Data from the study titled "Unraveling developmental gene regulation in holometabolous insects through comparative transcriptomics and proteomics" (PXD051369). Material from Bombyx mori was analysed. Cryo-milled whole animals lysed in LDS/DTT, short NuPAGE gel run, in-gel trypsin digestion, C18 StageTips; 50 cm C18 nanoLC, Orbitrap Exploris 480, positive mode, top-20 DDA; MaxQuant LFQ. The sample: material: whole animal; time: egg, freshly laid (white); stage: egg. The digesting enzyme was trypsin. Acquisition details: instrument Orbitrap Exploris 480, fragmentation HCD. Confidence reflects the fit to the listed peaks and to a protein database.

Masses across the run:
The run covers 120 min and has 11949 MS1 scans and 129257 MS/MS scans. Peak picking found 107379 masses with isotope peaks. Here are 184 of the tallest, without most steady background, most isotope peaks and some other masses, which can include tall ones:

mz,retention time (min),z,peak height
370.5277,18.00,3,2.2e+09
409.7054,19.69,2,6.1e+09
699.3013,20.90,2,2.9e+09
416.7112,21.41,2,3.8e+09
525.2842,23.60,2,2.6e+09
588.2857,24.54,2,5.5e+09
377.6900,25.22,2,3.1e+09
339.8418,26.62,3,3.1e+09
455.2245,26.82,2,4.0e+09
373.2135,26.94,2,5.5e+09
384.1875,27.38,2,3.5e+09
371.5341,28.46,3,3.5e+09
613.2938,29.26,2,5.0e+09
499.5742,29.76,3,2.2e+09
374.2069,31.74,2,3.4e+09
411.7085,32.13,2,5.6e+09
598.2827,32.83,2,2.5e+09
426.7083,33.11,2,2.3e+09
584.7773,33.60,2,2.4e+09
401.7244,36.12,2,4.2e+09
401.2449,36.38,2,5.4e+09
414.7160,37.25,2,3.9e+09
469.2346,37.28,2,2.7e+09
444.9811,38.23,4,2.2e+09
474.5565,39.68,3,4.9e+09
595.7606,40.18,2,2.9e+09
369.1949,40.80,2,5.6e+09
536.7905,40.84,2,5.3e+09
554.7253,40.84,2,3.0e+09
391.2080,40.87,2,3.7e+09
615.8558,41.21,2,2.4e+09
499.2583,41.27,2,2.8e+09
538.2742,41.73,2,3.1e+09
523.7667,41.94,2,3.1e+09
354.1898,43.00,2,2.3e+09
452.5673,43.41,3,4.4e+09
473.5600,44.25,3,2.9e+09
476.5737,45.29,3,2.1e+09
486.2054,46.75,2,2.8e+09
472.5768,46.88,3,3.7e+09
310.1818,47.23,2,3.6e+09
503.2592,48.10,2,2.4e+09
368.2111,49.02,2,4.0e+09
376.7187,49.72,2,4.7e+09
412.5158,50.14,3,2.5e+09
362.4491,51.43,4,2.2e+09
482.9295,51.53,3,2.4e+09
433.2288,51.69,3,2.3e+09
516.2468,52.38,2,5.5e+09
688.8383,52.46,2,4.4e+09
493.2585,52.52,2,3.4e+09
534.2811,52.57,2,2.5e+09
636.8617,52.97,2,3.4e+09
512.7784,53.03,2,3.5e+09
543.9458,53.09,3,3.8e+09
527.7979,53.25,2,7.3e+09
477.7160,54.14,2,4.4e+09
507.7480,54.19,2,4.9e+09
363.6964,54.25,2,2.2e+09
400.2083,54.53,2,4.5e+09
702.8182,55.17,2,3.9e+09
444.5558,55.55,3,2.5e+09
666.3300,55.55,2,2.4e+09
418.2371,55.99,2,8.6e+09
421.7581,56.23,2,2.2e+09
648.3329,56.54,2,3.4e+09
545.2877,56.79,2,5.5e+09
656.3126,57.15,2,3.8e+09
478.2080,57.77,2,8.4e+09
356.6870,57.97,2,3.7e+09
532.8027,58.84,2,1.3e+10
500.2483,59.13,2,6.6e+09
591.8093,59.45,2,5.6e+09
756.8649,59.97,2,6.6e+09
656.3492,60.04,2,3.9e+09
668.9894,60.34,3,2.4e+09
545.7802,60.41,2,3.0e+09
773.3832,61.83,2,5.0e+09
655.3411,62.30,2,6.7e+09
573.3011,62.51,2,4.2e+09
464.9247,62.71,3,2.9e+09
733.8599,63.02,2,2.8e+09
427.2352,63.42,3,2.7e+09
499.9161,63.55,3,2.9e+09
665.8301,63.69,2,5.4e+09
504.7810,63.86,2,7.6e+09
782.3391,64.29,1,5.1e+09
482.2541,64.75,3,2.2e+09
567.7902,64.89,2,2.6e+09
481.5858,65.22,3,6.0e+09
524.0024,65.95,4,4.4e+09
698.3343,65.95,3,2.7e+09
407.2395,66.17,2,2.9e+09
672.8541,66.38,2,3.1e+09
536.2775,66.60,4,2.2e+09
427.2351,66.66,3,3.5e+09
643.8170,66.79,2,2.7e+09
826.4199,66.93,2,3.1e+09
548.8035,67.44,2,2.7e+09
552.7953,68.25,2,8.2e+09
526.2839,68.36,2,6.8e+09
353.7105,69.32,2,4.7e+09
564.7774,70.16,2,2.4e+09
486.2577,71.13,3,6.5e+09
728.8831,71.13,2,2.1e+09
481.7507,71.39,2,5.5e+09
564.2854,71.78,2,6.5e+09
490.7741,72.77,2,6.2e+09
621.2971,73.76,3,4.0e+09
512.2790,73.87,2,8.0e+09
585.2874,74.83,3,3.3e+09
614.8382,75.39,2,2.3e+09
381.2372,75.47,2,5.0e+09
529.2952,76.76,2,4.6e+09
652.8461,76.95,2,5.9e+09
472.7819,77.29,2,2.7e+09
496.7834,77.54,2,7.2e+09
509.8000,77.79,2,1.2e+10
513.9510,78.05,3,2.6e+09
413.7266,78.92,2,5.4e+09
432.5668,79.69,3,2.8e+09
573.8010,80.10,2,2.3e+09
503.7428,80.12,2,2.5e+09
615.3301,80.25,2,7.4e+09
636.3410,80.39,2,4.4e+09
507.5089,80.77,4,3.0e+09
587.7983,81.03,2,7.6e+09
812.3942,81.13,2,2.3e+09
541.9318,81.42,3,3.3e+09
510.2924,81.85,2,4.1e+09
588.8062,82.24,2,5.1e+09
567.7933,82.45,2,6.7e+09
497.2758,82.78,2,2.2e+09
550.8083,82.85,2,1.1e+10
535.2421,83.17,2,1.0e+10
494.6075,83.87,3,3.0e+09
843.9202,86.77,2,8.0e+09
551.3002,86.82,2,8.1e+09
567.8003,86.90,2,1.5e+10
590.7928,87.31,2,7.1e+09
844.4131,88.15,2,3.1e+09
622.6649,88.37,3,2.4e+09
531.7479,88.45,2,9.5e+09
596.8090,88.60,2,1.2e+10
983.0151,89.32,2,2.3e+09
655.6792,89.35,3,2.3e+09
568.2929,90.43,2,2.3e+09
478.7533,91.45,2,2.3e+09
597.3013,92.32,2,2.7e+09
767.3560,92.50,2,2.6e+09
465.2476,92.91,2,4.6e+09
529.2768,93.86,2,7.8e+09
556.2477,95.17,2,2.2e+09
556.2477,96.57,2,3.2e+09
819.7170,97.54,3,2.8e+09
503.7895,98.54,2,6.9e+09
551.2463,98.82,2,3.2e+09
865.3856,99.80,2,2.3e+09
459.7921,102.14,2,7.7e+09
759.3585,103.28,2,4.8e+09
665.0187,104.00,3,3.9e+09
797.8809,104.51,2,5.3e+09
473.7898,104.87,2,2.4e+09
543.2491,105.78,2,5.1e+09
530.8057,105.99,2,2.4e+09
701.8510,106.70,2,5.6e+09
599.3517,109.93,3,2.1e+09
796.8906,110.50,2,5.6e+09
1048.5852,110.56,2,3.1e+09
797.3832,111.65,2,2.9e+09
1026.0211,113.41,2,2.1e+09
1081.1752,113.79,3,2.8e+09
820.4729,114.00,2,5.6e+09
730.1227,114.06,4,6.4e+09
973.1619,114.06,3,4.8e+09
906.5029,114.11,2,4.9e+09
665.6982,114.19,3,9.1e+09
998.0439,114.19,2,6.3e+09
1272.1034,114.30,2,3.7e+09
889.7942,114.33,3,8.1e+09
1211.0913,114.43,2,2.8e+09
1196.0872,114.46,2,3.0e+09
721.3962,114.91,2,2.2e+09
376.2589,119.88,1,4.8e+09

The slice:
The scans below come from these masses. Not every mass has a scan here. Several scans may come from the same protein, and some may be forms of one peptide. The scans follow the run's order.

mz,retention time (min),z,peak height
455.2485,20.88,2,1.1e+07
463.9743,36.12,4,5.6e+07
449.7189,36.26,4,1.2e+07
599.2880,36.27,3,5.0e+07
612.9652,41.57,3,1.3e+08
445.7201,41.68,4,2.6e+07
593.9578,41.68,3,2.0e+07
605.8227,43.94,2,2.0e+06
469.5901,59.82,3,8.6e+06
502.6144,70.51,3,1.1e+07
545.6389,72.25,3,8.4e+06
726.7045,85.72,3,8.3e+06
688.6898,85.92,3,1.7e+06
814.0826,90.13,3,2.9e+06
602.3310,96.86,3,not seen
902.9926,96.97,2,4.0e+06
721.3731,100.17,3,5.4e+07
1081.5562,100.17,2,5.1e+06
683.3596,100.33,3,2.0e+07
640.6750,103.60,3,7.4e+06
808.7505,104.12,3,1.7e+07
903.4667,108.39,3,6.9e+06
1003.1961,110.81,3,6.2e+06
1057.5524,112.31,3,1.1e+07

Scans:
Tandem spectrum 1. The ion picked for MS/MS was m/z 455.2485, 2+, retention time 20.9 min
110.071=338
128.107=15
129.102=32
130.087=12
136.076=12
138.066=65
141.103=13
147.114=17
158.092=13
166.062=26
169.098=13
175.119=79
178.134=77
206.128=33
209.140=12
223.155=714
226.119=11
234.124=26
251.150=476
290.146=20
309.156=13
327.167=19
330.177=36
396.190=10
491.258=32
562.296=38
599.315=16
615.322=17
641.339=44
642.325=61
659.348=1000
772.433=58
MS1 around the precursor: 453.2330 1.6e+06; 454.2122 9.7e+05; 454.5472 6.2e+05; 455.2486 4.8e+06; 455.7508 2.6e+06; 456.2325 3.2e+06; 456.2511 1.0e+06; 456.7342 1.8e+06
Interpretation: HLPAGTSAR
Certainty: 0.99
Ion assignments:
| m/z | ion |
|---|---|
| 659.348 | y7 |
| 223.155 | a2 |
| 251.150 | b2 |
| 110.071 | H immonium |
| 175.119 | y1 |
| 642.325 | y7-17 |
| 772.433 | y8 |
| 641.339 | y7-18 |
| 562.296 | y6 |
| 330.177 | y7^2 |
| 491.258 | y5 |
| 327.167 | int PAGT |
| 158.092 | y1-17 |
| 141.103 | int PA-28 |
| 169.098 | int PA |
| 226.119 | int PAG |

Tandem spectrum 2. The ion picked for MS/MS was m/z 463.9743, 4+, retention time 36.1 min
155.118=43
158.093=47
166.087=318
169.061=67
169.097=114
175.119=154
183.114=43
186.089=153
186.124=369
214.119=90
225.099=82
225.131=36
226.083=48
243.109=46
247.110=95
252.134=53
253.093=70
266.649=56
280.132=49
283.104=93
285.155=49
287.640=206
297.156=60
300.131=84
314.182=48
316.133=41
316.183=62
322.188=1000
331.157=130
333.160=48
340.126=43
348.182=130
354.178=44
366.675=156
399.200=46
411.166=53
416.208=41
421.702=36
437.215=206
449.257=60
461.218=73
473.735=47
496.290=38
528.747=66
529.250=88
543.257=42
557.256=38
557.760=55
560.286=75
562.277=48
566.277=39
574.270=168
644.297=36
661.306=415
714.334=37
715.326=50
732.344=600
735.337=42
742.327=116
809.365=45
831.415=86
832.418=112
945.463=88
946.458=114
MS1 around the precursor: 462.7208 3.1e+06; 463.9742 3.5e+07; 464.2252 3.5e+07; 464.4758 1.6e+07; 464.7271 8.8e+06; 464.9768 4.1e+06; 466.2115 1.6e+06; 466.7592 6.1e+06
Interpretation: VM[Oxidation]K[Carbamidomethyl]QYGQNVASHDFR
Certainty: 0.55
Other contenders: [Carbamidomethyl]-VM[Oxidation]KQYGQNVASHDFR, probability 0.15; something unlisted, probability 0.30
Localization is not certain.
Ion assignments, taking the likeliest candidate:
| m/z | ion |
|---|---|
| 322.188 | y2 |
| 732.344 | y6 |
| 661.306 | y5 |
| 186.124 | int NV-28 |
| 287.640 | y4^2 |
| 437.215 | y3 |
| 574.270 | y4 |
| 366.675 | y6^2 |
| 175.119 | y1 |
| 186.089 | int GQ |
| 331.157 | y5^2 |
| 247.110 | b2 |
| 214.119 | int NV |
| 945.463 | y8 |
| 831.415 | y7 |
| 300.131 | int GQN |
| 225.099 | int SH |
| 560.286 | b4 |
| 461.218 | int M[Oxidation]K[Carbamidomethyl]Q |
| 253.093 | int HD |
| 528.747 | y9-17^2 |
| 411.166 | int ASHD |
| 285.155 | int NVA |
| 333.160 | int M[Oxidation]K[Carbamidomethyl] |
| 314.182 | int K[Carbamidomethyl]Q |
| 158.093 | y1-17 |
| 243.109 | int QN |
| 399.200 | int GQNV |
| 183.114 | b2-64 |
| 340.126 | int SHD |
| 543.257 | b4-17 |
| 416.208 | y7^2 |
| 496.290 | b4-64 |
| 714.334 | y6-18 |

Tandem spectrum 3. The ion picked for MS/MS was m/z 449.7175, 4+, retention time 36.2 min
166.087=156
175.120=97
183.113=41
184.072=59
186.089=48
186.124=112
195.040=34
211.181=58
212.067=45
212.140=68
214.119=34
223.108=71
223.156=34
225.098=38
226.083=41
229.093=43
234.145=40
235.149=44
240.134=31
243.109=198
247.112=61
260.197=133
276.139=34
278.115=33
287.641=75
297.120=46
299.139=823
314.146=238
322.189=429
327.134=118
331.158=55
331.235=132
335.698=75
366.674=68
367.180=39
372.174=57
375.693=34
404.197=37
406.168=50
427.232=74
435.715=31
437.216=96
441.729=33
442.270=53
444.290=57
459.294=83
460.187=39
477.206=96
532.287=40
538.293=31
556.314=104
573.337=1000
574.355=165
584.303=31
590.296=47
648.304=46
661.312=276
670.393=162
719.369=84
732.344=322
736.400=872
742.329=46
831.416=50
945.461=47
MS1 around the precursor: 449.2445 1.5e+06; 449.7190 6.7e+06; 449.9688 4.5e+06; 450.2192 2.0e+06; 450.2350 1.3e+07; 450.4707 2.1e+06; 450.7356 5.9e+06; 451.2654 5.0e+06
Interpretation: VM[Oxidation]KQYGQNVASHDFR
Certainty: 0.99
Ion assignments:
| m/z | ion |
|---|---|
| 322.189 | y2 |
| 732.344 | y6 |
| 661.312 | y5 |
| 175.120 | y1 |
| 437.216 | y3 |
| 287.641 | y4^2 |
| 366.674 | y6^2 |
| 247.112 | b2 |
| 331.158 | y5^2 |
| 831.416 | y7 |
| 945.461 | y8 |
| 183.113 | b2-64 |
| 404.197 | int M[Oxidation]KQ |

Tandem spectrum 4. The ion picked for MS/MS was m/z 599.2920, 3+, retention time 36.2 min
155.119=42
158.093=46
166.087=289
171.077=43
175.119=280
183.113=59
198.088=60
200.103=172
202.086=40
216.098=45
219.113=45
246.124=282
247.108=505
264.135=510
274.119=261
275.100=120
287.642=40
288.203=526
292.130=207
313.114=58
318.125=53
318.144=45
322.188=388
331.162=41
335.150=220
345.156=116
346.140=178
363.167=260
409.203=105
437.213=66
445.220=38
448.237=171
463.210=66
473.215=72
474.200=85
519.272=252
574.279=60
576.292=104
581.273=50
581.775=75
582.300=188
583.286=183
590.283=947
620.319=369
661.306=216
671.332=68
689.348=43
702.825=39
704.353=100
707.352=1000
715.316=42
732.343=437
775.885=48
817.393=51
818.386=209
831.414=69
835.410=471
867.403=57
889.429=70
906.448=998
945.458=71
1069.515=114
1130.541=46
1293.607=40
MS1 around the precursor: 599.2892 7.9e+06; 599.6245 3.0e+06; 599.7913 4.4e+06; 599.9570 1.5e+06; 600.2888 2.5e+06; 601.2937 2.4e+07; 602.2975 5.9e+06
The same neutral mass as scan 3, at another charge and at about the same time. Recurring here: that scan's y2, y3, y4^2, y5, y5^2, y6, y7 and y8.
Interpretation: VM[Oxidation]KQYGQNVASHDFR
Certainty: 0.99
Ion assignments:
| m/z | ion |
|---|---|
| 247.108 | b2 |
| 732.343 | y6 |
| 322.188 | y2 |
| 175.119 | y1 |
| 661.306 | y5 |
| 945.458 | y8 |
| 831.414 | y7 |
| 671.332 | b12-18^2 |
| 437.213 | y3 |
| 574.279 | y4 |
| 183.113 | b2-64 |
| 158.093 | y1-17 |
| 1130.541 | y10 |
| 219.113 | y3^2 |
| 715.316 | y6-17 |
| 331.162 | y5^2 |
| 287.642 | y4^2 |
| 1293.607 | y11 |
| 702.825 | y12-17^2 |

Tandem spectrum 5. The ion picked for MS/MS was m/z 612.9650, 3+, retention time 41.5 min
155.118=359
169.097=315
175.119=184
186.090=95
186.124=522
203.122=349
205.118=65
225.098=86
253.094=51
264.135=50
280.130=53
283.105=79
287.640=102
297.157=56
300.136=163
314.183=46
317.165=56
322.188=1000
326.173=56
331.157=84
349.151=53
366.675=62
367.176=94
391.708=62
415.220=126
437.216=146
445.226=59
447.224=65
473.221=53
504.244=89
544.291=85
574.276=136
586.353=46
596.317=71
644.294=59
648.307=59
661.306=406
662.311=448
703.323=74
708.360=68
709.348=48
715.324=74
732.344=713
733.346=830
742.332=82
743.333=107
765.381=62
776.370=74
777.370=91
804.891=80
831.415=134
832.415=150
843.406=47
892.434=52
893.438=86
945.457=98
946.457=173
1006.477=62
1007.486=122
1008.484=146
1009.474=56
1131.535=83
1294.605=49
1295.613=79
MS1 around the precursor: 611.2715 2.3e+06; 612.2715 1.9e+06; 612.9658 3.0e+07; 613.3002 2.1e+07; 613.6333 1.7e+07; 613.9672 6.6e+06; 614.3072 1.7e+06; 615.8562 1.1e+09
Interpretation: VMK[Carbamidomethyl]QYGQNVASHDFR
Certainty: 0.40
Other contenders: [Carbamidomethyl]-VMKQYGQNVASHDFR, probability 0.25; something unlisted, probability 0.35
Localization is not certain.
Ion assignments, taking the likeliest candidate:
| m/z | ion |
|---|---|
| 322.188 | y2 |
| 732.344 | y6 |
| 661.306 | y5 |
| 203.122 | a2 |
| 175.119 | y1 |
| 437.216 | y3 |
| 574.276 | y4 |
| 831.415 | y7 |
| 287.640 | y4^2 |
| 945.457 | y8 |
| 544.291 | b4 |
| 331.157 | y5^2 |
| 366.675 | y6^2 |
| 1006.477 | b8 |
| 445.226 | int MK[Carbamidomethyl]Q |
| 349.151 | int QYG |
| 892.434 | b7 |
| 264.135 | b4-17^2 |

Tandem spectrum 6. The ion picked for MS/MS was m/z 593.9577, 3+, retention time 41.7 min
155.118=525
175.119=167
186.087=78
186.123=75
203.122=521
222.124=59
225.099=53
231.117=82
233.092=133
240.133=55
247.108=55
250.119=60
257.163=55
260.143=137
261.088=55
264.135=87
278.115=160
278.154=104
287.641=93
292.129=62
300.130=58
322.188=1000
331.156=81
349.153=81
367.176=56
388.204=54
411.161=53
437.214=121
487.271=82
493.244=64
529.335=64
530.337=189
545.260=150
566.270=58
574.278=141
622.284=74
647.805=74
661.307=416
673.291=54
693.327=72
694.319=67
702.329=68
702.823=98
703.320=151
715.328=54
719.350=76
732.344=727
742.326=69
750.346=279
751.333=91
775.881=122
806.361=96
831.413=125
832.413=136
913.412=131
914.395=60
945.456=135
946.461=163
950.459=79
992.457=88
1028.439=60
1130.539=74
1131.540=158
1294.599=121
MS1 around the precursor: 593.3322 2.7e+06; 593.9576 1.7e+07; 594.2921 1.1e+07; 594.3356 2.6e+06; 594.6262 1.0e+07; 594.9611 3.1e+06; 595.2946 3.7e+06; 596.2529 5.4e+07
Compared with scan 3, this peptide measures about 15.99 Da lighter. Recurring here: that scan's y2, y3, y4^2, y5, y5^2, y6, y7 and y8. Shifted by that mass: scan 3's b2 to 231.117.
Interpretation: VMKQYGQNVASHDFR
Certainty: 0.99
Ion assignments:
| m/z | ion |
|---|---|
| 322.188 | y2 |
| 732.344 | y6 |
| 203.122 | a2 |
| 661.307 | y5 |
| 175.119 | y1 |
| 703.320 | y12-17^2+i |
| 574.278 | y4 |
| 260.143 | int MK |
| 945.456 | y8 |
| 831.413 | y7 |
| 437.214 | y3 |
| 702.823 | y12-17^2 |
| 287.641 | y4^2 |
| 264.135 | int QY-28 |
| 231.117 | b2 |
| 487.271 | b4 |
| 349.153 | int QYG |
| 331.156 | y5^2 |
| 186.087 | int GQ |
| 1130.539 | y10 |
| 702.329 | y12-18^2 |
| 292.129 | int QY |
| 300.130 | int GQN |
| 257.163 | int KQ |
| 388.204 | int MKQ |
| 411.161 | int ASHD |
| 225.099 | int SH |

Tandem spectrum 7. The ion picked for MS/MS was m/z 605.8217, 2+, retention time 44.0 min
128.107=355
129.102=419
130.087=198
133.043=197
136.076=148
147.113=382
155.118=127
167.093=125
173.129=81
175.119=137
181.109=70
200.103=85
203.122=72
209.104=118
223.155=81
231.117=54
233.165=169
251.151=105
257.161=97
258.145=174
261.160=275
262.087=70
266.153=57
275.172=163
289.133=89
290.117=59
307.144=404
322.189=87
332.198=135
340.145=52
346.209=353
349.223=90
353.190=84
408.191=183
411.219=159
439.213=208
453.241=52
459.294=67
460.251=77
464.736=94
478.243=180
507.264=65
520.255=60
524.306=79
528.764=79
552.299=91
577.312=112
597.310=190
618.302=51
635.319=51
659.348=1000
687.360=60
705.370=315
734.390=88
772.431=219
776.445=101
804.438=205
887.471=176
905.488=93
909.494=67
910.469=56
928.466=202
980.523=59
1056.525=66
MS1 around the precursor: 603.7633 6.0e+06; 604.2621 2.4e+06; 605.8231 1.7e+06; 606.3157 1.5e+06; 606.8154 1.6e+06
Relative to scan 1, this peptide measures about 301.15 Da heavier. Shared peaks include that scan's y1, y7 and y8. Moved by the same mass: scan 1's b2 to 552.299 (b5 here).
Interpretation: VMAHLPAGTSAR
Certainty: 0.80
Other contenders: something unlisted, probability 0.20
Ion assignments:
| m/z | ion |
|---|---|
| 659.348 | y7 |
| 772.431 | y8 |
| 439.213 | b4 |
| 597.310 | parent-17^2 |
| 411.219 | a4 |
| 175.119 | y1 |
| 552.299 | b5 |
| 322.189 | int AHL |
| 524.306 | a5 |
| 203.122 | a2 |
| 909.494 | y9 |
| 980.523 | y10 |
| 231.117 | b2 |
| 340.145 | int MAH |

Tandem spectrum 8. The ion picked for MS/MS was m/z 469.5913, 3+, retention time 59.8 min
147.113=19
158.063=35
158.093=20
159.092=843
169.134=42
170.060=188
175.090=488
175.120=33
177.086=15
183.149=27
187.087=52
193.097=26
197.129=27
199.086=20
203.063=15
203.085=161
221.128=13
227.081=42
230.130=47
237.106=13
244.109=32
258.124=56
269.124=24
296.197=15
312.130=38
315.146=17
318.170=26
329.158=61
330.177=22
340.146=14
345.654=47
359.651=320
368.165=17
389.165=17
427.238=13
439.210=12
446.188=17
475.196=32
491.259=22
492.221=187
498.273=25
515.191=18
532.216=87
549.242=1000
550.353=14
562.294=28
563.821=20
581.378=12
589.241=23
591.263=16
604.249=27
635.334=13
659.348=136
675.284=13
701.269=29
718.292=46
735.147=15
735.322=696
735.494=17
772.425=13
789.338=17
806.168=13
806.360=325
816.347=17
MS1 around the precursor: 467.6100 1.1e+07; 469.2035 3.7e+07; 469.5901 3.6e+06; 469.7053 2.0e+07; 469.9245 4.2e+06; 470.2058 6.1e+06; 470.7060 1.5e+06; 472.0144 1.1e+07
Relative to scan 1, this peptide measures about 497.27 Da heavier. Recurring here: scan 1's y1, y5, y6, y7, y7^2 and y8.
Interpretation: PVVMAHLPAGTSAR
Certainty: 0.90
Ion assignments:
| m/z | ion |
|---|---|
| 659.348 | y7 |
| 169.134 | a2 |
| 175.120 | y1 |
| 562.294 | y6 |
| 197.129 | b2 |
| 318.170 | b6^2 |
| 498.273 | b5 |
| 330.177 | y7^2 |
| 491.259 | y5 |
| 158.093 | y1-17 |
| 296.197 | b3 |
| 427.238 | b4 |
| 635.334 | b6 |
| 772.425 | y8 |

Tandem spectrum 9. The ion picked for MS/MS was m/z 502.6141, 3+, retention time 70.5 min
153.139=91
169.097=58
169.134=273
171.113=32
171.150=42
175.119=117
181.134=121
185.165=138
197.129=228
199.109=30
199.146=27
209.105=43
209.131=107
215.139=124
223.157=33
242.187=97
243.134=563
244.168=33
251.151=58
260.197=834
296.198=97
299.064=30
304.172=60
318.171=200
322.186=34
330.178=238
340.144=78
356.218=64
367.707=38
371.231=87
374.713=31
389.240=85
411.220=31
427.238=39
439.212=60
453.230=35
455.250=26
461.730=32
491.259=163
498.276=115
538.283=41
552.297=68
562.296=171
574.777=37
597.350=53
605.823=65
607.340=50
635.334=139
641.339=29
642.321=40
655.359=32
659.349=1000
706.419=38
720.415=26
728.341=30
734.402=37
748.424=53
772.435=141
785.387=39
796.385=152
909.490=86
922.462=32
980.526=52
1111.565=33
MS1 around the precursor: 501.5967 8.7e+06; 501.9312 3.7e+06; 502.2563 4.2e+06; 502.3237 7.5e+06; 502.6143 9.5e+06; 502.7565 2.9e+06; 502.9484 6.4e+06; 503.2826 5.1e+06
Compared with scan 8, the neutral mass is about 99.07 Da heavier. Shared peaks include that scan's y1, y5, y6, y7, y7^2 and y8. Moved by the same mass, divided by the ion's charge: that scan's b2 to 296.198 (b3 here), b5 to 597.350 (b6 here), b6 to 734.402 (b7 here), b6^2 to 367.707 (b7^2 here).
Interpretation: VPVVMAHLPAGTSAR
Certainty: 0.99
Ion assignments:
| m/z | ion |
|---|---|
| 659.349 | y7 |
| 169.134 | a2 |
| 330.178 | y7^2 |
| 197.129 | b2 |
| 562.296 | y6 |
| 491.259 | y5 |
| 772.435 | y8 |
| 635.334 | int PVVMAH |
| 175.119 | y1 |
| 498.276 | int PVVMA |
| 296.198 | b3 |
| 909.490 | y9 |
| 340.144 | int MAH |
| 605.823 | y12^2 |
| 439.212 | int VMAH |
| 251.151 | int HL |
| 169.097 | int PA |
| 597.350 | b6 |
| 980.526 | y10 |
| 209.105 | int AH |
| 171.150 | int VV-28 |
| 642.321 | y7-17 |
| 427.238 | int PVVM |
| 367.707 | b7^2 |
| 734.402 | b7 |
| 453.230 | int MAHL |
| 322.186 | int AHL |
| 223.157 | int HL-28 |
| 1111.565 | y11 |
| 655.359 | y13^2 |
| 641.339 | y7-18 |
| 199.146 | int VV |
| 455.250 | y9^2 |

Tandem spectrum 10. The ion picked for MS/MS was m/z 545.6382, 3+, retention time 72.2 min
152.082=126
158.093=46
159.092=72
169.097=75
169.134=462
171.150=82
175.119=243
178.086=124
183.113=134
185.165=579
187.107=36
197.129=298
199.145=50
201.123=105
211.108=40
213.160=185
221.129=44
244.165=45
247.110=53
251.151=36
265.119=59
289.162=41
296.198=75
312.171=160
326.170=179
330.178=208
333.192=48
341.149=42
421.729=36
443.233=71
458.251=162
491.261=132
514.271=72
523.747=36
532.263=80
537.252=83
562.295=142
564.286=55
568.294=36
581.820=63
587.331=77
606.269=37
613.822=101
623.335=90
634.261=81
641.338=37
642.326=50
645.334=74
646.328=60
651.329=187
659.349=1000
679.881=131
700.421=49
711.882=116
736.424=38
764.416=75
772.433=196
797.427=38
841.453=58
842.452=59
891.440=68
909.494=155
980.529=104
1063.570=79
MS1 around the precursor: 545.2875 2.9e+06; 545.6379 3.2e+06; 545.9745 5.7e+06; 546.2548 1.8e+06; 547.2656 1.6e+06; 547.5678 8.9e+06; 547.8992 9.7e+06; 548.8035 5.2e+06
Relative to scan 9, the neutral mass is about 129.07 Da heavier. The peaks in common include that scan's y1, y5, y6, y7, y7^2, y8, y9 and y10.
Interpretation: IVPVVM[Oxidation]AHLPAGTSAR
Certainty: 0.99
Ion assignments:
| m/z | ion |
|---|---|
| 659.349 | y7 |
| 185.165 | a2 |
| 169.134 | int VP-28 |
| 197.129 | int VP |
| 175.119 | y1 |
| 330.178 | y7^2 |
| 772.433 | y8 |
| 651.329 | int PVVM[Oxidation]AH |
| 213.160 | b2 |
| 909.494 | y9 |
| 562.295 | y6 |
| 491.261 | y5 |
| 679.881 | y14-64^2 |
| 711.882 | y14^2 |
| 980.529 | y10 |
| 613.822 | y12^2 |
| 171.150 | int VV-28 |
| 1063.570 | y11-64 |
| 296.198 | int VPV |
| 169.097 | int PA |
| 514.271 | int PVVM[Oxidation]A |
| 443.233 | int PVVM[Oxidation] |
| 581.820 | y12-64^2 |
| 564.286 | y11^2 |
| 247.110 | int VM[Oxidation] |
| 199.145 | int VV |
| 642.326 | y7-17 |
| 333.192 | y3 |
| 158.093 | y1-17 |
| 641.338 | y7-18 |
| 251.151 | int HL |

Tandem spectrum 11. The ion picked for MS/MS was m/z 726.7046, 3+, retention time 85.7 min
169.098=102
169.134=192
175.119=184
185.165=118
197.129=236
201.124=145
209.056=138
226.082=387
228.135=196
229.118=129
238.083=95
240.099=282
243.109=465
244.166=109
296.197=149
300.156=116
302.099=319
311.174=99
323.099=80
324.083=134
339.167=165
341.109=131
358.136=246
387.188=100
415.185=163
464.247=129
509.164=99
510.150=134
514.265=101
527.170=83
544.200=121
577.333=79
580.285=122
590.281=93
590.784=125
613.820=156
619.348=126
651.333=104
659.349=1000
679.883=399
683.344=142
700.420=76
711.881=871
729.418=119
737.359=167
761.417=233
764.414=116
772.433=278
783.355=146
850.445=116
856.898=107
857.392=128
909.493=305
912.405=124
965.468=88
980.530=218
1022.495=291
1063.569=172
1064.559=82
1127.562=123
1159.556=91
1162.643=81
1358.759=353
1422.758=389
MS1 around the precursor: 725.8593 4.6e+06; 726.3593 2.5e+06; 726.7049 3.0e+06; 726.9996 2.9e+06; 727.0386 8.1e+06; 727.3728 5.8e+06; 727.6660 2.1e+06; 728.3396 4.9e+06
Relative to scan 10, the neutral mass is about 543.20 Da heavier. Recurring here: that scan's y1, y7, y8, y9, y10, y12^2 and y14^2.
Interpretation: NQDADIVPVVM[Oxidation]AHLPAGTSAR
Certainty: 0.99
Ion assignments:
| m/z | ion |
|---|---|
| 659.349 | y7 |
| 711.881 | y14^2 |
| 243.109 | b2 |
| 679.883 | y14-64^2 |
| 1422.758 | y14 |
| 226.082 | b2-17 |
| 1358.759 | y14-64 |
| 302.099 | int DAD |
| 909.493 | y9 |
| 772.433 | y8 |
| 358.136 | b3 |
| 197.129 | int VP |
| 761.417 | y15^2 |
| 980.530 | y10 |
| 169.134 | int VP-28 |
| 175.119 | y1 |
| 1063.569 | y11-64 |
| 415.185 | int DADI |
| 613.820 | y12^2 |
| 296.197 | int VPV |
| 201.124 | int DI-28 |
| 341.109 | b3-17 |
| 229.118 | int DI |
| 1127.562 | y11 |
| 544.200 | b5 |
| 729.418 | y15-64^2 |
| 300.156 | int ADI |
| 651.333 | int PVVM[Oxidation]AH |
| 169.098 | int PA |
| 527.170 | b5-17 |
| 1162.643 | y12-64 |

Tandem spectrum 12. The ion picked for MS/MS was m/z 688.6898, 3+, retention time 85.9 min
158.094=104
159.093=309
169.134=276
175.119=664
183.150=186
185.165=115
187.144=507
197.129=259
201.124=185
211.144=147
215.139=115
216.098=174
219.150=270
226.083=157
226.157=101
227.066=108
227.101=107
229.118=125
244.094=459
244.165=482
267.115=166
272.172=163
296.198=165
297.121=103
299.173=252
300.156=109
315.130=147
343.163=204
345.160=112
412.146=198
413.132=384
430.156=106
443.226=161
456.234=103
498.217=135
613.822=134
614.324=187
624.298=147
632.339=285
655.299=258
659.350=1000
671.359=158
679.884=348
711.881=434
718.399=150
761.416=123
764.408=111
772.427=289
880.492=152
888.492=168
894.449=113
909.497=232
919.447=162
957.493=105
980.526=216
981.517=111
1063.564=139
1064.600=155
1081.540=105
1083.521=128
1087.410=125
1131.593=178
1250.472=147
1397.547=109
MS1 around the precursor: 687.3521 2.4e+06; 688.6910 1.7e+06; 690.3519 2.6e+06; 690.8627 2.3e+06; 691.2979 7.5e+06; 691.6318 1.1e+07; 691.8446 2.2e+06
Compared with scan 11, this peptide measures about 114.04 Da lighter. Shared peaks include scan 11's y1, y7, y8, y9, y10, y12^2, y14^2 and y15^2. Shifted by that mass: that scan's b3 to 244.094 (b2 here), b5 to 430.156 (b4 here).
Interpretation: QDADIVPVVM[Oxidation]AHLPAGTSAR
Certainty: 0.99
Ion assignments:
| m/z | ion |
|---|---|
| 659.350 | y7 |
| 175.119 | y1 |
| 244.094 | b2 |
| 711.881 | y14^2 |
| 413.132 | b4-17 |
| 679.884 | y14-64^2 |
| 772.427 | y8 |
| 909.497 | y9 |
| 980.526 | y10 |
| 412.146 | b4-18 |
| 614.324 | y12^2+i |
| 216.098 | a2 |
| 296.198 | int VPV |
| 226.083 | b2-18 |
| 315.130 | b3 |
| 624.298 | b6-18 |
| 1063.564 | y11-64 |
| 613.822 | y12^2 |
| 761.416 | y15^2 |
| 300.156 | int ADI |
| 227.066 | b2-17 |
| 430.156 | b4 |
| 158.094 | y1-17 |
| 297.121 | b3-18 |

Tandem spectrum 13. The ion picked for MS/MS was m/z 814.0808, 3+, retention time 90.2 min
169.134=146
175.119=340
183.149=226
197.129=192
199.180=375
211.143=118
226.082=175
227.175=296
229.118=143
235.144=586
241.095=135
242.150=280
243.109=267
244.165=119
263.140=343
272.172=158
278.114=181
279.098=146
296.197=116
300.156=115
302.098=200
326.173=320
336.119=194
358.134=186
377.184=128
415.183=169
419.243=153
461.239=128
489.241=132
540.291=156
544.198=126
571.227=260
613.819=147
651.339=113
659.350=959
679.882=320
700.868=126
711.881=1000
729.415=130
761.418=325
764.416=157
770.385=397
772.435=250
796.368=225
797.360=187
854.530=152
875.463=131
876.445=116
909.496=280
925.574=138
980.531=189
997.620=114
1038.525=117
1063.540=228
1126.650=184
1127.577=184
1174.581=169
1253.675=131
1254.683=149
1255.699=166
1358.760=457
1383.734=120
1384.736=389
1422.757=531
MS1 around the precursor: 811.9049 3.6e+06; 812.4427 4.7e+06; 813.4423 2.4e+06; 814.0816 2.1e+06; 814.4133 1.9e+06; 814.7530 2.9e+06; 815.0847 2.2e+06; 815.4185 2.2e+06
Compared with scan 11, the neutral mass is about 262.13 Da heavier. Recurring here: scan 11's y8, y9, y10, y11, y12^2, y14, y14^2 and y15^2.
Interpretation: VYNQDADIVPVVM[Oxidation]AHLPAGTSAR
Certainty: 0.99
Ion assignments:
| m/z | ion |
|---|---|
| 711.881 | y14^2 |
| 659.350 | y7 |
| 235.144 | a2 |
| 1422.757 | y14 |
| 1358.760 | y14-64 |
| 263.140 | b2 |
| 175.119 | y1 |
| 761.418 | y15^2 |
| 679.882 | y14-64^2 |
| 909.496 | y9 |
| 772.435 | y8 |
| 302.098 | int DAD |
| 980.531 | y10 |
| 358.134 | int NQD |
| 1127.577 | y11 |
| 415.183 | int DADI |
| 419.243 | int AHLP |
| 613.819 | y12^2 |
| 729.415 | y15-64^2 |
| 377.184 | b3 |
| 296.197 | int VPV |
| 300.156 | int ADI |

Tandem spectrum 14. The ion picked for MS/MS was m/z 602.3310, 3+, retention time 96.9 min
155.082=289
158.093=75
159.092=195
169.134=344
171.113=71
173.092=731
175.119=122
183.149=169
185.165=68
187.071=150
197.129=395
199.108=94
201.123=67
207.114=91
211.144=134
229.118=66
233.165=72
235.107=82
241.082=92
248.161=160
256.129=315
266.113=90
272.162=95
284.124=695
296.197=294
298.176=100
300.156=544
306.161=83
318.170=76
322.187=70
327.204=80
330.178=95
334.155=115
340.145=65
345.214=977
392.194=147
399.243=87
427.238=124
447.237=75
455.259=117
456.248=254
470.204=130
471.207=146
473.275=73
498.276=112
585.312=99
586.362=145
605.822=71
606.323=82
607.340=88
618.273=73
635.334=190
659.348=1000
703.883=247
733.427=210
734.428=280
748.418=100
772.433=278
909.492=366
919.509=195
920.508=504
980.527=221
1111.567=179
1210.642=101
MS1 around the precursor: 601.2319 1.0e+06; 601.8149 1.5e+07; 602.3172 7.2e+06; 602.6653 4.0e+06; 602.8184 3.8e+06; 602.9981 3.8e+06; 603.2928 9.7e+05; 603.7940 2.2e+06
Relative to scan 9, the neutral mass is about 299.15 Da heavier. Shared peaks include that scan's y1, y7, y7^2, y8, y9, y10, y11 and y12^2.
Interpretation: ADIVPVVMAHLPAGTSAR
Certainty: 0.99
Ion assignments:
| m/z | ion |
|---|---|
| 659.348 | y7 |
| 300.156 | b3 |
| 909.492 | y9 |
| 296.197 | int VPV |
| 772.433 | y8 |
| 703.883 | y14^2 |
| 980.527 | y10 |
| 635.334 | int PVVMAH |
| 1111.567 | y11 |
| 187.071 | b2 |
| 427.238 | int PVVM |
| 175.119 | y1 |
| 498.276 | int PVVMA |
| 1210.642 | y12 |
| 272.162 | a3 |
| 330.178 | y7^2 |
| 606.323 | y12^2+i |
| 158.093 | y1-17 |
| 605.822 | y12^2 |
| 322.187 | int AHL |
| 340.145 | int MAH |

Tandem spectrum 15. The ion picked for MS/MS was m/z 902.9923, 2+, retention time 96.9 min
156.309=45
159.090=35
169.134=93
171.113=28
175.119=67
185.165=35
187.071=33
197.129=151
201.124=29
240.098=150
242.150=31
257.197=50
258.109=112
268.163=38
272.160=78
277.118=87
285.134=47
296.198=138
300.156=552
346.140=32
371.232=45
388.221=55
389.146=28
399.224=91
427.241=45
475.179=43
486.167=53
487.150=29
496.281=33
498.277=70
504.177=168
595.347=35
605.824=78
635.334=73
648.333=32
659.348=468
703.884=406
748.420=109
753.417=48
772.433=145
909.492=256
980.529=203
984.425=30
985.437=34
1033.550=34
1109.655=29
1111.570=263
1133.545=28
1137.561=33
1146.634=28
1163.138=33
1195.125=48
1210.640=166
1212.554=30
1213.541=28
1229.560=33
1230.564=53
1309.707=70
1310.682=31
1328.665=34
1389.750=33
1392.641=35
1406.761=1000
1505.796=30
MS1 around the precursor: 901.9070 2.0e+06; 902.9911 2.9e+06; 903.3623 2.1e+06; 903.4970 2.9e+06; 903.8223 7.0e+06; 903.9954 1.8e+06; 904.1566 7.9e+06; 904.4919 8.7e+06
The same neutral mass as scan 14, at another charge and at about the same time. Recurring here: that scan's y7, y8, y9, y10, y11, y12, y12^2 and y14^2.
Interpretation: ADIVPVVMAHLPAGTSAR
Certainty: 0.99
Ion assignments:
| m/z | ion |
|---|---|
| 1406.761 | y14 |
| 300.156 | b3 |
| 659.348 | y7 |
| 703.884 | y14^2 |
| 1111.570 | y11 |
| 909.492 | y9 |
| 980.529 | y10 |
| 1210.640 | y12 |
| 197.129 | int VP |
| 772.433 | y8 |
| 296.198 | int VPV |
| 169.134 | int VP-28 |
| 399.224 | b4 |
| 272.160 | a3 |
| 605.824 | y12^2 |
| 635.334 | int PVVMAH |
| 498.277 | int PVVMA |
| 1309.707 | y13 |
| 175.119 | y1 |
| 753.417 | y15^2 |
| 371.232 | a4 |
| 427.241 | int PVVM |
| 595.347 | b6 |
| 1033.550 | b10 |
| 496.281 | b5 |
| 187.071 | b2 |
| 1146.634 | b11 |

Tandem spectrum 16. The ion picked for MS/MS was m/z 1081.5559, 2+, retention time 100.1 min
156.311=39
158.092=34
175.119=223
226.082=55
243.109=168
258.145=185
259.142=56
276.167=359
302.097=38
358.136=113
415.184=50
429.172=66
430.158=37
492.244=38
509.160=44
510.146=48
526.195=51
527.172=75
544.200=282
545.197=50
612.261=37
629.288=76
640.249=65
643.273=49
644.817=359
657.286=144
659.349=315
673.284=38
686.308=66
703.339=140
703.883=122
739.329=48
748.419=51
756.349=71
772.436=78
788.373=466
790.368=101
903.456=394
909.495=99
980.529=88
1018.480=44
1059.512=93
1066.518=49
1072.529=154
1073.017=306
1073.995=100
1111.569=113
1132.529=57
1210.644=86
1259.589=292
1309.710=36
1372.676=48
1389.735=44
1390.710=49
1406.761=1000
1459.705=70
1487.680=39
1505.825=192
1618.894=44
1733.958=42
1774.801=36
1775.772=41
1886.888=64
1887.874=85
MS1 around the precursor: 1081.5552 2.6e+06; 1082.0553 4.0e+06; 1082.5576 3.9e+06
Against scan 11, this peptide measures about 15.99 Da lighter. The peaks in common include scan 11's b2, b3, b5, y1, y7, y8, y9 and y10. Shifted by that mass, divided by the ion's charge: scan 11's y11 to 1111.569, y14 to 1406.761, y14^2 to 703.883.
Interpretation: NQDADIVPVVMAHLPAGTSAR
Certainty: 0.99
Ion assignments:
| m/z | ion |
|---|---|
| 1406.761 | y14 |
| 659.349 | y7 |
| 544.200 | b5 |
| 175.119 | y1 |
| 1505.825 | y15 |
| 243.109 | b2 |
| 657.286 | b6 |
| 703.883 | y14^2 |
| 1111.569 | y11 |
| 358.136 | b3 |
| 909.495 | y9 |
| 980.529 | y10 |
| 1210.644 | y12 |
| 772.436 | y8 |
| 629.288 | a6 |
| 527.172 | b5-17 |
| 756.349 | b7 |
| 429.172 | b4 |
| 226.082 | b2-17 |
| 526.195 | b5-18 |
| 415.184 | int DADI |
| 1372.676 | b13-18 |
| 739.329 | b7-17 |
| 1389.735 | y14-17 |
| 302.097 | int DAD |
| 430.158 | int QDAD |
| 1309.710 | y13 |
| 158.092 | y1-17 |

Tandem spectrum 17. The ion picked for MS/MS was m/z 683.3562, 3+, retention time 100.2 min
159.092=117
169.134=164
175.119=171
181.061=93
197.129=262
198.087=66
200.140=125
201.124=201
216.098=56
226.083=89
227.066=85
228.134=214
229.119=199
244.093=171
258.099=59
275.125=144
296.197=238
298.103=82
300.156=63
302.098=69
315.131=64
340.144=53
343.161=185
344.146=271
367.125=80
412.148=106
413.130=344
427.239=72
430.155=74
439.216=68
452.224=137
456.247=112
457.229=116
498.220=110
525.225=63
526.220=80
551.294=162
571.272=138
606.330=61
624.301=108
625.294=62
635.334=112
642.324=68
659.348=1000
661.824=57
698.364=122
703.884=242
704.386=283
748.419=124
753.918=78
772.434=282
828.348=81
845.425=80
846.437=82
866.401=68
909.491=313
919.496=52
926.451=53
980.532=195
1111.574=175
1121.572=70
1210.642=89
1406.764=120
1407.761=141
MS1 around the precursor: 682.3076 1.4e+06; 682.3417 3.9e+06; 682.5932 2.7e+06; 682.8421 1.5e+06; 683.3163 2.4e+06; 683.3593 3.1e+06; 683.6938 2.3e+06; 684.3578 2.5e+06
Against scan 12, this peptide measures about 16.00 Da lighter. Recurring here: that scan's b2, b3, b4, y1, y7, y8, y9 and y10. Shifted by that mass, divided by the ion's charge: that scan's y14^2 to 703.884.
Interpretation: QDADIVPVVMAHLPAGTSAR
Certainty: 0.99
Ion assignments:
| m/z | ion |
|---|---|
| 659.348 | y7 |
| 413.130 | b4-17 |
| 909.491 | y9 |
| 704.386 | y14^2+i |
| 772.434 | y8 |
| 197.129 | int VP |
| 703.884 | y14^2 |
| 296.197 | int VPV |
| 201.124 | int DI-28 |
| 229.119 | int DI |
| 980.532 | y10 |
| 1111.574 | y11 |
| 175.119 | y1 |
| 244.093 | b2 |
| 169.134 | int VP-28 |
| 1407.761 | y14+i |
| 1406.764 | y14 |
| 635.334 | int PVVMAH |
| 624.301 | b6-18 |
| 412.148 | b4-18 |
| 1210.642 | y12 |
| 226.083 | b2-18 |
| 227.066 | b2-17 |
| 298.103 | b3-17 |
| 526.220 | b5-17 |
| 430.155 | b4 |
| 427.239 | int PVVM |
| 1121.572 | b11-18 |
| 302.098 | int DAD |
| 642.324 | y7-17 |
| 439.216 | int VMAH |
| 315.131 | b3 |
| 300.156 | int ADI |
| 216.098 | a2 |
| 340.144 | int MAH |
| 919.496 | b9-18 |

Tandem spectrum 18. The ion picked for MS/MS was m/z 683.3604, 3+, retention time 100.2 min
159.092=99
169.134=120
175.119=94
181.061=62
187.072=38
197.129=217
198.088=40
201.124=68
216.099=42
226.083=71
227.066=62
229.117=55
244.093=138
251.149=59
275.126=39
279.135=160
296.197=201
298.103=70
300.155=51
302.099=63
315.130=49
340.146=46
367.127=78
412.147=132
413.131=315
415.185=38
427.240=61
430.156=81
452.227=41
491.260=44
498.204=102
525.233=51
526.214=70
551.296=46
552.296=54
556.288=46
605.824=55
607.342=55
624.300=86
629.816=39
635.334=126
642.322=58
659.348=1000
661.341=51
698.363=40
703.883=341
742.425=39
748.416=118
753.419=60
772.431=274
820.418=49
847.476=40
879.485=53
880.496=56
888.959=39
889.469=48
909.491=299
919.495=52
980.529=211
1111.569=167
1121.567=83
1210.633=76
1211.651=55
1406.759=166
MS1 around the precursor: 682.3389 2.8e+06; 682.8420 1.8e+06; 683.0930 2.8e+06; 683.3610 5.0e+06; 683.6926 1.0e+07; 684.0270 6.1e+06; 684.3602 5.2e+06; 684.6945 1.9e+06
The same precursor as scan 17 and at about the same time. The peaks in common include that scan's y7, y8, y9, y10, y11, y12, y14 and y14^2.
Interpretation: QDADIVPVVMAHLPAGTSAR
Certainty: 0.99
Ion assignments:
| m/z | ion |
|---|---|
| 659.348 | y7 |
| 703.883 | y14^2 |
| 413.131 | b4-17 |
| 909.491 | y9 |
| 772.431 | y8 |
| 197.129 | int VP |
| 980.529 | y10 |
| 296.197 | int VPV |
| 1111.569 | y11 |
| 1406.759 | y14 |
| 244.093 | b2 |
| 412.147 | b4-18 |
| 635.334 | int PVVMAH |
| 169.134 | int VP-28 |
| 175.119 | y1 |
| 624.300 | b6-18 |
| 1121.567 | b11-18 |
| 430.156 | b4 |
| 1210.633 | y12 |
| 226.083 | b2-18 |
| 298.103 | b3-17 |
| 526.214 | b5-17 |
| 201.124 | int DI-28 |
| 302.099 | int DAD |
| 227.066 | b2-17 |
| 427.240 | int PVVM |
| 753.419 | y15^2 |
| 251.149 | int HL |
| 642.322 | y7-17 |
| 229.117 | int DI |
| 605.824 | y12^2 |
| 919.495 | b9-18 |
| 300.155 | int ADI |
| 525.233 | b5-18 |
| 315.130 | b3 |
| 820.418 | b8-18 |
| 556.288 | y11^2 |
| 340.146 | int MAH |
| 491.260 | y5 |
| 216.099 | a2 |
| 629.816 | b12-18^2 |
| 415.185 | int DADI |
| 187.072 | int DA |

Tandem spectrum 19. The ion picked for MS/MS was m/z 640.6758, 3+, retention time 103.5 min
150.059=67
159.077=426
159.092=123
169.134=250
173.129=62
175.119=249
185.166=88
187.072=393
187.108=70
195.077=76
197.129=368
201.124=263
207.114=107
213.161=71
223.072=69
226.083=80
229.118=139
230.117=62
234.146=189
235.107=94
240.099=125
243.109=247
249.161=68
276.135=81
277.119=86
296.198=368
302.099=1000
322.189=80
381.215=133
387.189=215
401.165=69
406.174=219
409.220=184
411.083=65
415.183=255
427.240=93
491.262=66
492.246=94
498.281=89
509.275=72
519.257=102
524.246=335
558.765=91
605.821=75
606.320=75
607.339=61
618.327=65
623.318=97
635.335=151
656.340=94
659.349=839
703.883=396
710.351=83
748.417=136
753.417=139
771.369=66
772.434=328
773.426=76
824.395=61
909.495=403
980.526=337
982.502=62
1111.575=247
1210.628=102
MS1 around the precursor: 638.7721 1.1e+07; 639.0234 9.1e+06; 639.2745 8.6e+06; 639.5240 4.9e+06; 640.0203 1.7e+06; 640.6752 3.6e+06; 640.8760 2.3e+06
Compared with scan 14, this peptide measures about 115.03 Da heavier. Shared peaks include scan 14's y7, y8, y9, y10, y11, y12, y12^2 and y14^2. Moved by the same mass: that scan's b2 to 302.099 (b3 here), b3 to 415.183 (b4 here).
Interpretation: DADIVPVVMAHLPAGTSAR
Certainty: 0.90
Ion assignments:
| m/z | ion |
|---|---|
| 302.099 | b3 |
| 659.349 | y7 |
| 159.077 | a2 |
| 909.495 | y9 |
| 703.883 | y14^2 |
| 187.072 | b2 |
| 197.129 | int VP |
| 296.198 | int VPV |
| 980.526 | y10 |
| 772.434 | y8 |
| 201.124 | int DI-28 |
| 415.183 | b4 |
| 169.134 | int VP-28 |
| 175.119 | y1 |
| 1111.575 | y11 |
| 387.189 | a4 |
| 635.335 | int PVVMAH |
| 229.118 | int DI |
| 753.417 | y15^2 |
| 1210.628 | y12 |
| 427.240 | int PVVM |
| 185.166 | int IV-28 |
| 322.189 | int AHL |
| 606.320 | y12^2+i |
| 605.821 | y12^2 |
| 213.161 | int IV |
| 491.262 | y5 |

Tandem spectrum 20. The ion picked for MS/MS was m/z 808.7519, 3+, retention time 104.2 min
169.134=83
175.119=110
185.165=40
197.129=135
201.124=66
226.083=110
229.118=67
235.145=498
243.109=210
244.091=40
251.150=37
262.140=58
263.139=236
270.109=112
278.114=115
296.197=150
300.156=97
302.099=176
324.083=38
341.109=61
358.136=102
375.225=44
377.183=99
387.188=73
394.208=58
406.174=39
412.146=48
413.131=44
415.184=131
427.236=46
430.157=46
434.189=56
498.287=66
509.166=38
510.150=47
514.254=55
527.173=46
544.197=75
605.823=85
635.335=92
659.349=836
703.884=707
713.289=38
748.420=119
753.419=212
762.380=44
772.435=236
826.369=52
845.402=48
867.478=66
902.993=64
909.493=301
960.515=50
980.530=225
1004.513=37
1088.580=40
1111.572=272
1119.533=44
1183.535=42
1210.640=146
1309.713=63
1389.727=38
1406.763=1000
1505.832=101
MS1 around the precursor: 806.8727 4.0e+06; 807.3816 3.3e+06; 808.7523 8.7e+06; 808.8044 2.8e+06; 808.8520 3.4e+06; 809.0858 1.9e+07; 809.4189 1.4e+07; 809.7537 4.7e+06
Compared with scan 13, this peptide measures about 15.99 Da lighter. The peaks in common include scan 13's b2, b3, y1, y7, y8, y9 and y10. Moved by the same mass, divided by the ion's charge: scan 13's y11 to 1111.572, y12^2 to 605.823, y14 to 1406.763, y14^2 to 703.884, y15^2 to 753.419.
Interpretation: VYNQDADIVPVVMAHLPAGTSAR
Certainty: 0.99
Ion assignments:
| m/z | ion |
|---|---|
| 1406.763 | y14 |
| 659.349 | y7 |
| 703.884 | y14^2 |
| 235.145 | a2 |
| 909.493 | y9 |
| 1111.572 | y11 |
| 772.435 | y8 |
| 263.139 | b2 |
| 980.530 | y10 |
| 753.419 | y15^2 |
| 243.109 | int NQ |
| 302.099 | int DAD |
| 296.197 | int VPV |
| 1210.640 | y12 |
| 197.129 | int VP |
| 415.184 | int DADI |
| 278.114 | int YN |
| 175.119 | y1 |
| 358.136 | int NQD |
| 1505.832 | y15 |
| 377.183 | b3 |
| 300.156 | int ADI |
| 635.335 | int PVVMAH |
| 605.823 | y12^2 |
| 169.134 | int VP-28 |
| 229.118 | int DI |
| 867.478 | y17^2 |
| 201.124 | int DI-28 |
| 902.993 | y18^2 |
| 1309.713 | y13 |
| 960.515 | y19^2 |
| 430.157 | int QDAD |
| 427.236 | int PVVM |
| 406.174 | int YNQ |
| 1389.727 | y14-17 |
| 251.150 | int HL |

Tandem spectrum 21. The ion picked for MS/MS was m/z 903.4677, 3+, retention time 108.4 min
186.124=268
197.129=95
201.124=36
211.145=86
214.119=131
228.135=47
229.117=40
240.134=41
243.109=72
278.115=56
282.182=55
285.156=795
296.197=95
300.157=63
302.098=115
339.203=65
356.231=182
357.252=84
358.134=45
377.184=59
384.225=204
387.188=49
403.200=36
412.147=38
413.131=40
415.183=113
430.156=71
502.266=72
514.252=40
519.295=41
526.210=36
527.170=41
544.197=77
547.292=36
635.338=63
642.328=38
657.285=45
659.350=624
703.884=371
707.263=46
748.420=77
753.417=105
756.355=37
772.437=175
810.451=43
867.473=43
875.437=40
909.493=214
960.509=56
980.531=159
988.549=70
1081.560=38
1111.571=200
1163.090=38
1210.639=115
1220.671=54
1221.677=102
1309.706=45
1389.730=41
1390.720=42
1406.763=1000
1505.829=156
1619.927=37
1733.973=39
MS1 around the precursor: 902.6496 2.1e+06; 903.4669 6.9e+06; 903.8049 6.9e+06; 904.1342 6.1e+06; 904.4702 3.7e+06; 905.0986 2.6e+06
Compared with scan 20, the neutral mass is about 284.15 Da heavier. Shared peaks include that scan's y12, y13, y14, y14^2, y15, y15^2, y17^2 and y19^2. Moved by the same mass: that scan's b2 to 547.292 (b5 here).
Interpretation: GINVYNQDADIVPVVMAHLPAGTSAR
Certainty: 0.99
Ion assignments:
| m/z | ion |
|---|---|
| 1406.763 | y14 |
| 285.156 | b3 |
| 659.350 | y7 |
| 703.884 | y14^2 |
| 186.124 | int NV-28 |
| 909.493 | y9 |
| 384.225 | b4 |
| 1111.571 | y11 |
| 356.231 | a4 |
| 772.437 | y8 |
| 980.531 | y10 |
| 1505.829 | y15 |
| 214.119 | int NV |
| 302.098 | int DAD |
| 1210.639 | y12 |
| 415.183 | int DADI |
| 753.417 | y15^2 |
| 197.129 | int VP |
| 296.197 | int VPV |
| 211.145 | int LP |
| 243.109 | int NQ |
| 430.156 | int QDAD |
| 339.203 | int LPAG |
| 635.338 | int PVVMAH |
| 300.157 | int ADI |
| 377.184 | int NVY |
| 278.115 | int YN |
| 960.509 | y19^2 |
| 282.182 | int LPA |
| 228.135 | int IN |
| 1309.706 | y13 |
| 358.134 | int NQD |
| 867.473 | y17^2 |
| 1389.730 | y14-17 |
| 519.295 | a5 |
| 229.117 | int DI |
| 1081.560 | y21^2 |
| 642.328 | y7-17 |
| 1163.090 | y22^2 |
| 547.292 | b5 |
| 201.124 | int DI-28 |

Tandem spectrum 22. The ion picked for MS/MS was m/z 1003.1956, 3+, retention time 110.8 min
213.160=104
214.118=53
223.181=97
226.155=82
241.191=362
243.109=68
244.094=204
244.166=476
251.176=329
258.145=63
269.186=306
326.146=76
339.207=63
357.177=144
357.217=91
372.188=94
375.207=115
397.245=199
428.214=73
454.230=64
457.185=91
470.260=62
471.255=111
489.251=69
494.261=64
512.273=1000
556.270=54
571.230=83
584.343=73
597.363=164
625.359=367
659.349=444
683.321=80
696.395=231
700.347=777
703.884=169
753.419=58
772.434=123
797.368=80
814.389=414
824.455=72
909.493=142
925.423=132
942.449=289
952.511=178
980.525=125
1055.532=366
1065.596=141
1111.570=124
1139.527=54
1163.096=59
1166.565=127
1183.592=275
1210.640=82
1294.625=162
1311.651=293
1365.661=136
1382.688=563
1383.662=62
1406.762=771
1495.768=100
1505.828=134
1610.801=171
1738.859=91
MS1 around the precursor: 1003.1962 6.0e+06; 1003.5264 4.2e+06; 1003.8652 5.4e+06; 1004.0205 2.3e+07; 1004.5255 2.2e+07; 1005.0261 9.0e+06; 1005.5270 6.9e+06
Against scan 21, the neutral mass is about 299.18 Da heavier. Shared peaks include scan 21's y10, y11, y12, y14, y14^2, y15, y15^2 and y22^2. Moved by the same mass: scan 21's b3 to 584.343 (b6 here).
Interpretation: VISGINVYNQDADIVPVVMAHLPAGTSAR
Certainty: 0.90
Ion assignments:
| m/z | ion |
|---|---|
| 1406.762 | y14 |
| 659.349 | y7 |
| 703.884 | y14^2 |
| 909.493 | y9 |
| 1505.828 | y15 |
| 980.525 | y10 |
| 1111.570 | y11 |
| 772.434 | y8 |
| 213.160 | b2 |
| 372.188 | int SGIN |
| 357.217 | b4 |
| 1210.640 | y12 |
| 584.343 | b6 |
| 339.207 | b4-18 |
| 258.145 | int ISG |
| 1163.096 | y22^2 |
| 753.419 | y15^2 |

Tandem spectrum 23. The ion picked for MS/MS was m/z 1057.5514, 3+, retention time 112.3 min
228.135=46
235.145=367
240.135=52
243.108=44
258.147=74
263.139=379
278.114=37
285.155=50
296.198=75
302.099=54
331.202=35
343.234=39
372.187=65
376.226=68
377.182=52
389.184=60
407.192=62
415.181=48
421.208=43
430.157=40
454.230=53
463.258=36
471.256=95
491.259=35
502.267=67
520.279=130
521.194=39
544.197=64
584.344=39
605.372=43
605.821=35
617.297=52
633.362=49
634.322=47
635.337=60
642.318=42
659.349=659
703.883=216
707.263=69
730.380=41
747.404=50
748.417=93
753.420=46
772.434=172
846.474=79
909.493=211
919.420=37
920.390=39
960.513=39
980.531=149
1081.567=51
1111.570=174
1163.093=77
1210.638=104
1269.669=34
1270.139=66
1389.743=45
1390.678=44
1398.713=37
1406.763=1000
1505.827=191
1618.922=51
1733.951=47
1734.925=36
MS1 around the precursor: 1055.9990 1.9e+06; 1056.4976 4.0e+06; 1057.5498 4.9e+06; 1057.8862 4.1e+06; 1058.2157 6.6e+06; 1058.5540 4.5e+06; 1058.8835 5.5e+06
Against scan 22, this peptide measures about 163.07 Da heavier. Recurring here: that scan's y10, y11, y12, y14, y14^2, y15, y15^2 and y22^2. Shifted by that mass: that scan's b2 to 376.226 (b3 here), b4 to 520.279 (b5 here), b6 to 747.404 (b7 here).
Interpretation: YVISGINVYNQDADIVPVVMAHLPAGTSAR
Certainty: 0.99
Ion assignments:
| m/z | ion |
|---|---|
| 1406.763 | y14 |
| 659.349 | y7 |
| 263.139 | b2 |
| 235.145 | a2 |
| 703.883 | y14^2 |
| 909.493 | y9 |
| 1505.827 | y15 |
| 1111.570 | y11 |
| 772.434 | y8 |
| 980.531 | y10 |
| 520.279 | b5 |
| 1210.638 | y12 |
| 846.474 | b8 |
| 1163.093 | y22^2 |
| 296.198 | int VPV |
| 258.147 | int ISG |
| 376.226 | b3 |
| 502.267 | b5-18 |
| 372.187 | int SGIN |
| 635.337 | int PVVMAH |
| 302.099 | int DAD |
| 240.135 | int ISG-18 |
| 377.182 | int NVY |
| 1618.922 | y16 |
| 1081.567 | y21^2 |
| 285.155 | int GIN |
| 747.404 | b7 |
| 633.362 | b6 |
| 415.181 | int DADI |
| 1733.951 | y17 |
| 753.420 | y15^2 |
| 228.135 | int IN |
| 1389.743 | y14-17 |
| 243.108 | int NQ |
| 605.372 | a6 |
| 642.318 | y7-17 |
| 730.380 | b7-17 |
| 430.157 | int QDAD |
| 960.513 | y19^2 |
| 278.114 | int YN |
| 463.258 | b4 |
| 491.259 | y5 |
| 605.821 | y12^2 |

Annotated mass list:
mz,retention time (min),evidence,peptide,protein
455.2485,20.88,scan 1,HLPAGTSAR,Egg-specific protein (Q17219)
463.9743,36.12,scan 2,VM[Oxidation]K[Carbamidomethyl]QYGQNVASHDFR (uncertain),"Egg-specific protein (Q17219), if the peptide is right"
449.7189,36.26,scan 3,VM[Oxidation]KQYGQNVASHDFR,Egg-specific protein (Q17219)
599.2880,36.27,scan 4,VM[Oxidation]KQYGQNVASHDFR,Egg-specific protein (Q17219)
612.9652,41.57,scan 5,VMK[Carbamidomethyl]QYGQNVASHDFR (only a guess),"Egg-specific protein (Q17219), if the peptide is right"
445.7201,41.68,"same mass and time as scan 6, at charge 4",VMKQYGQNVASHDFR,Egg-specific protein (Q17219)
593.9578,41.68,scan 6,VMKQYGQNVASHDFR,Egg-specific protein (Q17219)
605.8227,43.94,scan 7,VMAHLPAGTSAR (uncertain),"Egg-specific protein (Q17219), if the peptide is right"
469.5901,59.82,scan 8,PVVMAHLPAGTSAR,Egg-specific protein (Q17219)
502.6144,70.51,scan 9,VPVVMAHLPAGTSAR,Egg-specific protein (Q17219)
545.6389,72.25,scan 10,IVPVVM[Oxidation]AHLPAGTSAR,Egg-specific protein (Q17219)
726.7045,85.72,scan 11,NQDADIVPVVM[Oxidation]AHLPAGTSAR,Egg-specific protein (Q17219)
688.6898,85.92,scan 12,QDADIVPVVM[Oxidation]AHLPAGTSAR,Egg-specific protein (Q17219)
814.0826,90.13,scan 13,VYNQDADIVPVVM[Oxidation]AHLPAGTSAR,Egg-specific protein (Q17219)
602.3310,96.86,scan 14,ADIVPVVMAHLPAGTSAR,Egg-specific protein (Q17219)
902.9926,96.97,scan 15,ADIVPVVMAHLPAGTSAR,Egg-specific protein (Q17219)
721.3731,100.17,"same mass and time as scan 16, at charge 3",NQDADIVPVVMAHLPAGTSAR,Egg-specific protein (Q17219)
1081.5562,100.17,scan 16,NQDADIVPVVMAHLPAGTSAR,Egg-specific protein (Q17219)
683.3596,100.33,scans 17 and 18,QDADIVPVVMAHLPAGTSAR,Egg-specific protein (Q17219)
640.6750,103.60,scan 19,DADIVPVVMAHLPAGTSAR,Egg-specific protein (Q17219)
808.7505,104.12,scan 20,VYNQDADIVPVVMAHLPAGTSAR,Egg-specific protein (Q17219)
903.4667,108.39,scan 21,GINVYNQDADIVPVVMAHLPAGTSAR,Egg-specific protein (Q17219)
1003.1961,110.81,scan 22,VISGINVYNQDADIVPVVMAHLPAGTSAR,Egg-specific protein (Q17219)
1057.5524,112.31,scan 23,YVISGINVYNQDADIVPVVMAHLPAGTSAR,Egg-specific protein (Q17219)

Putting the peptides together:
- Scans 1, 3, 4, 6, 8, 9, 10, 11, 12, 13, 14, 15, 16, 17, 18, 19, 20, 21, 22 and 23: 13 peptides of Egg-specific protein (693022, Q17219). These scans cover residues 420-464 of its 559 residues. Scans 2, 5 and 7 may belong here too.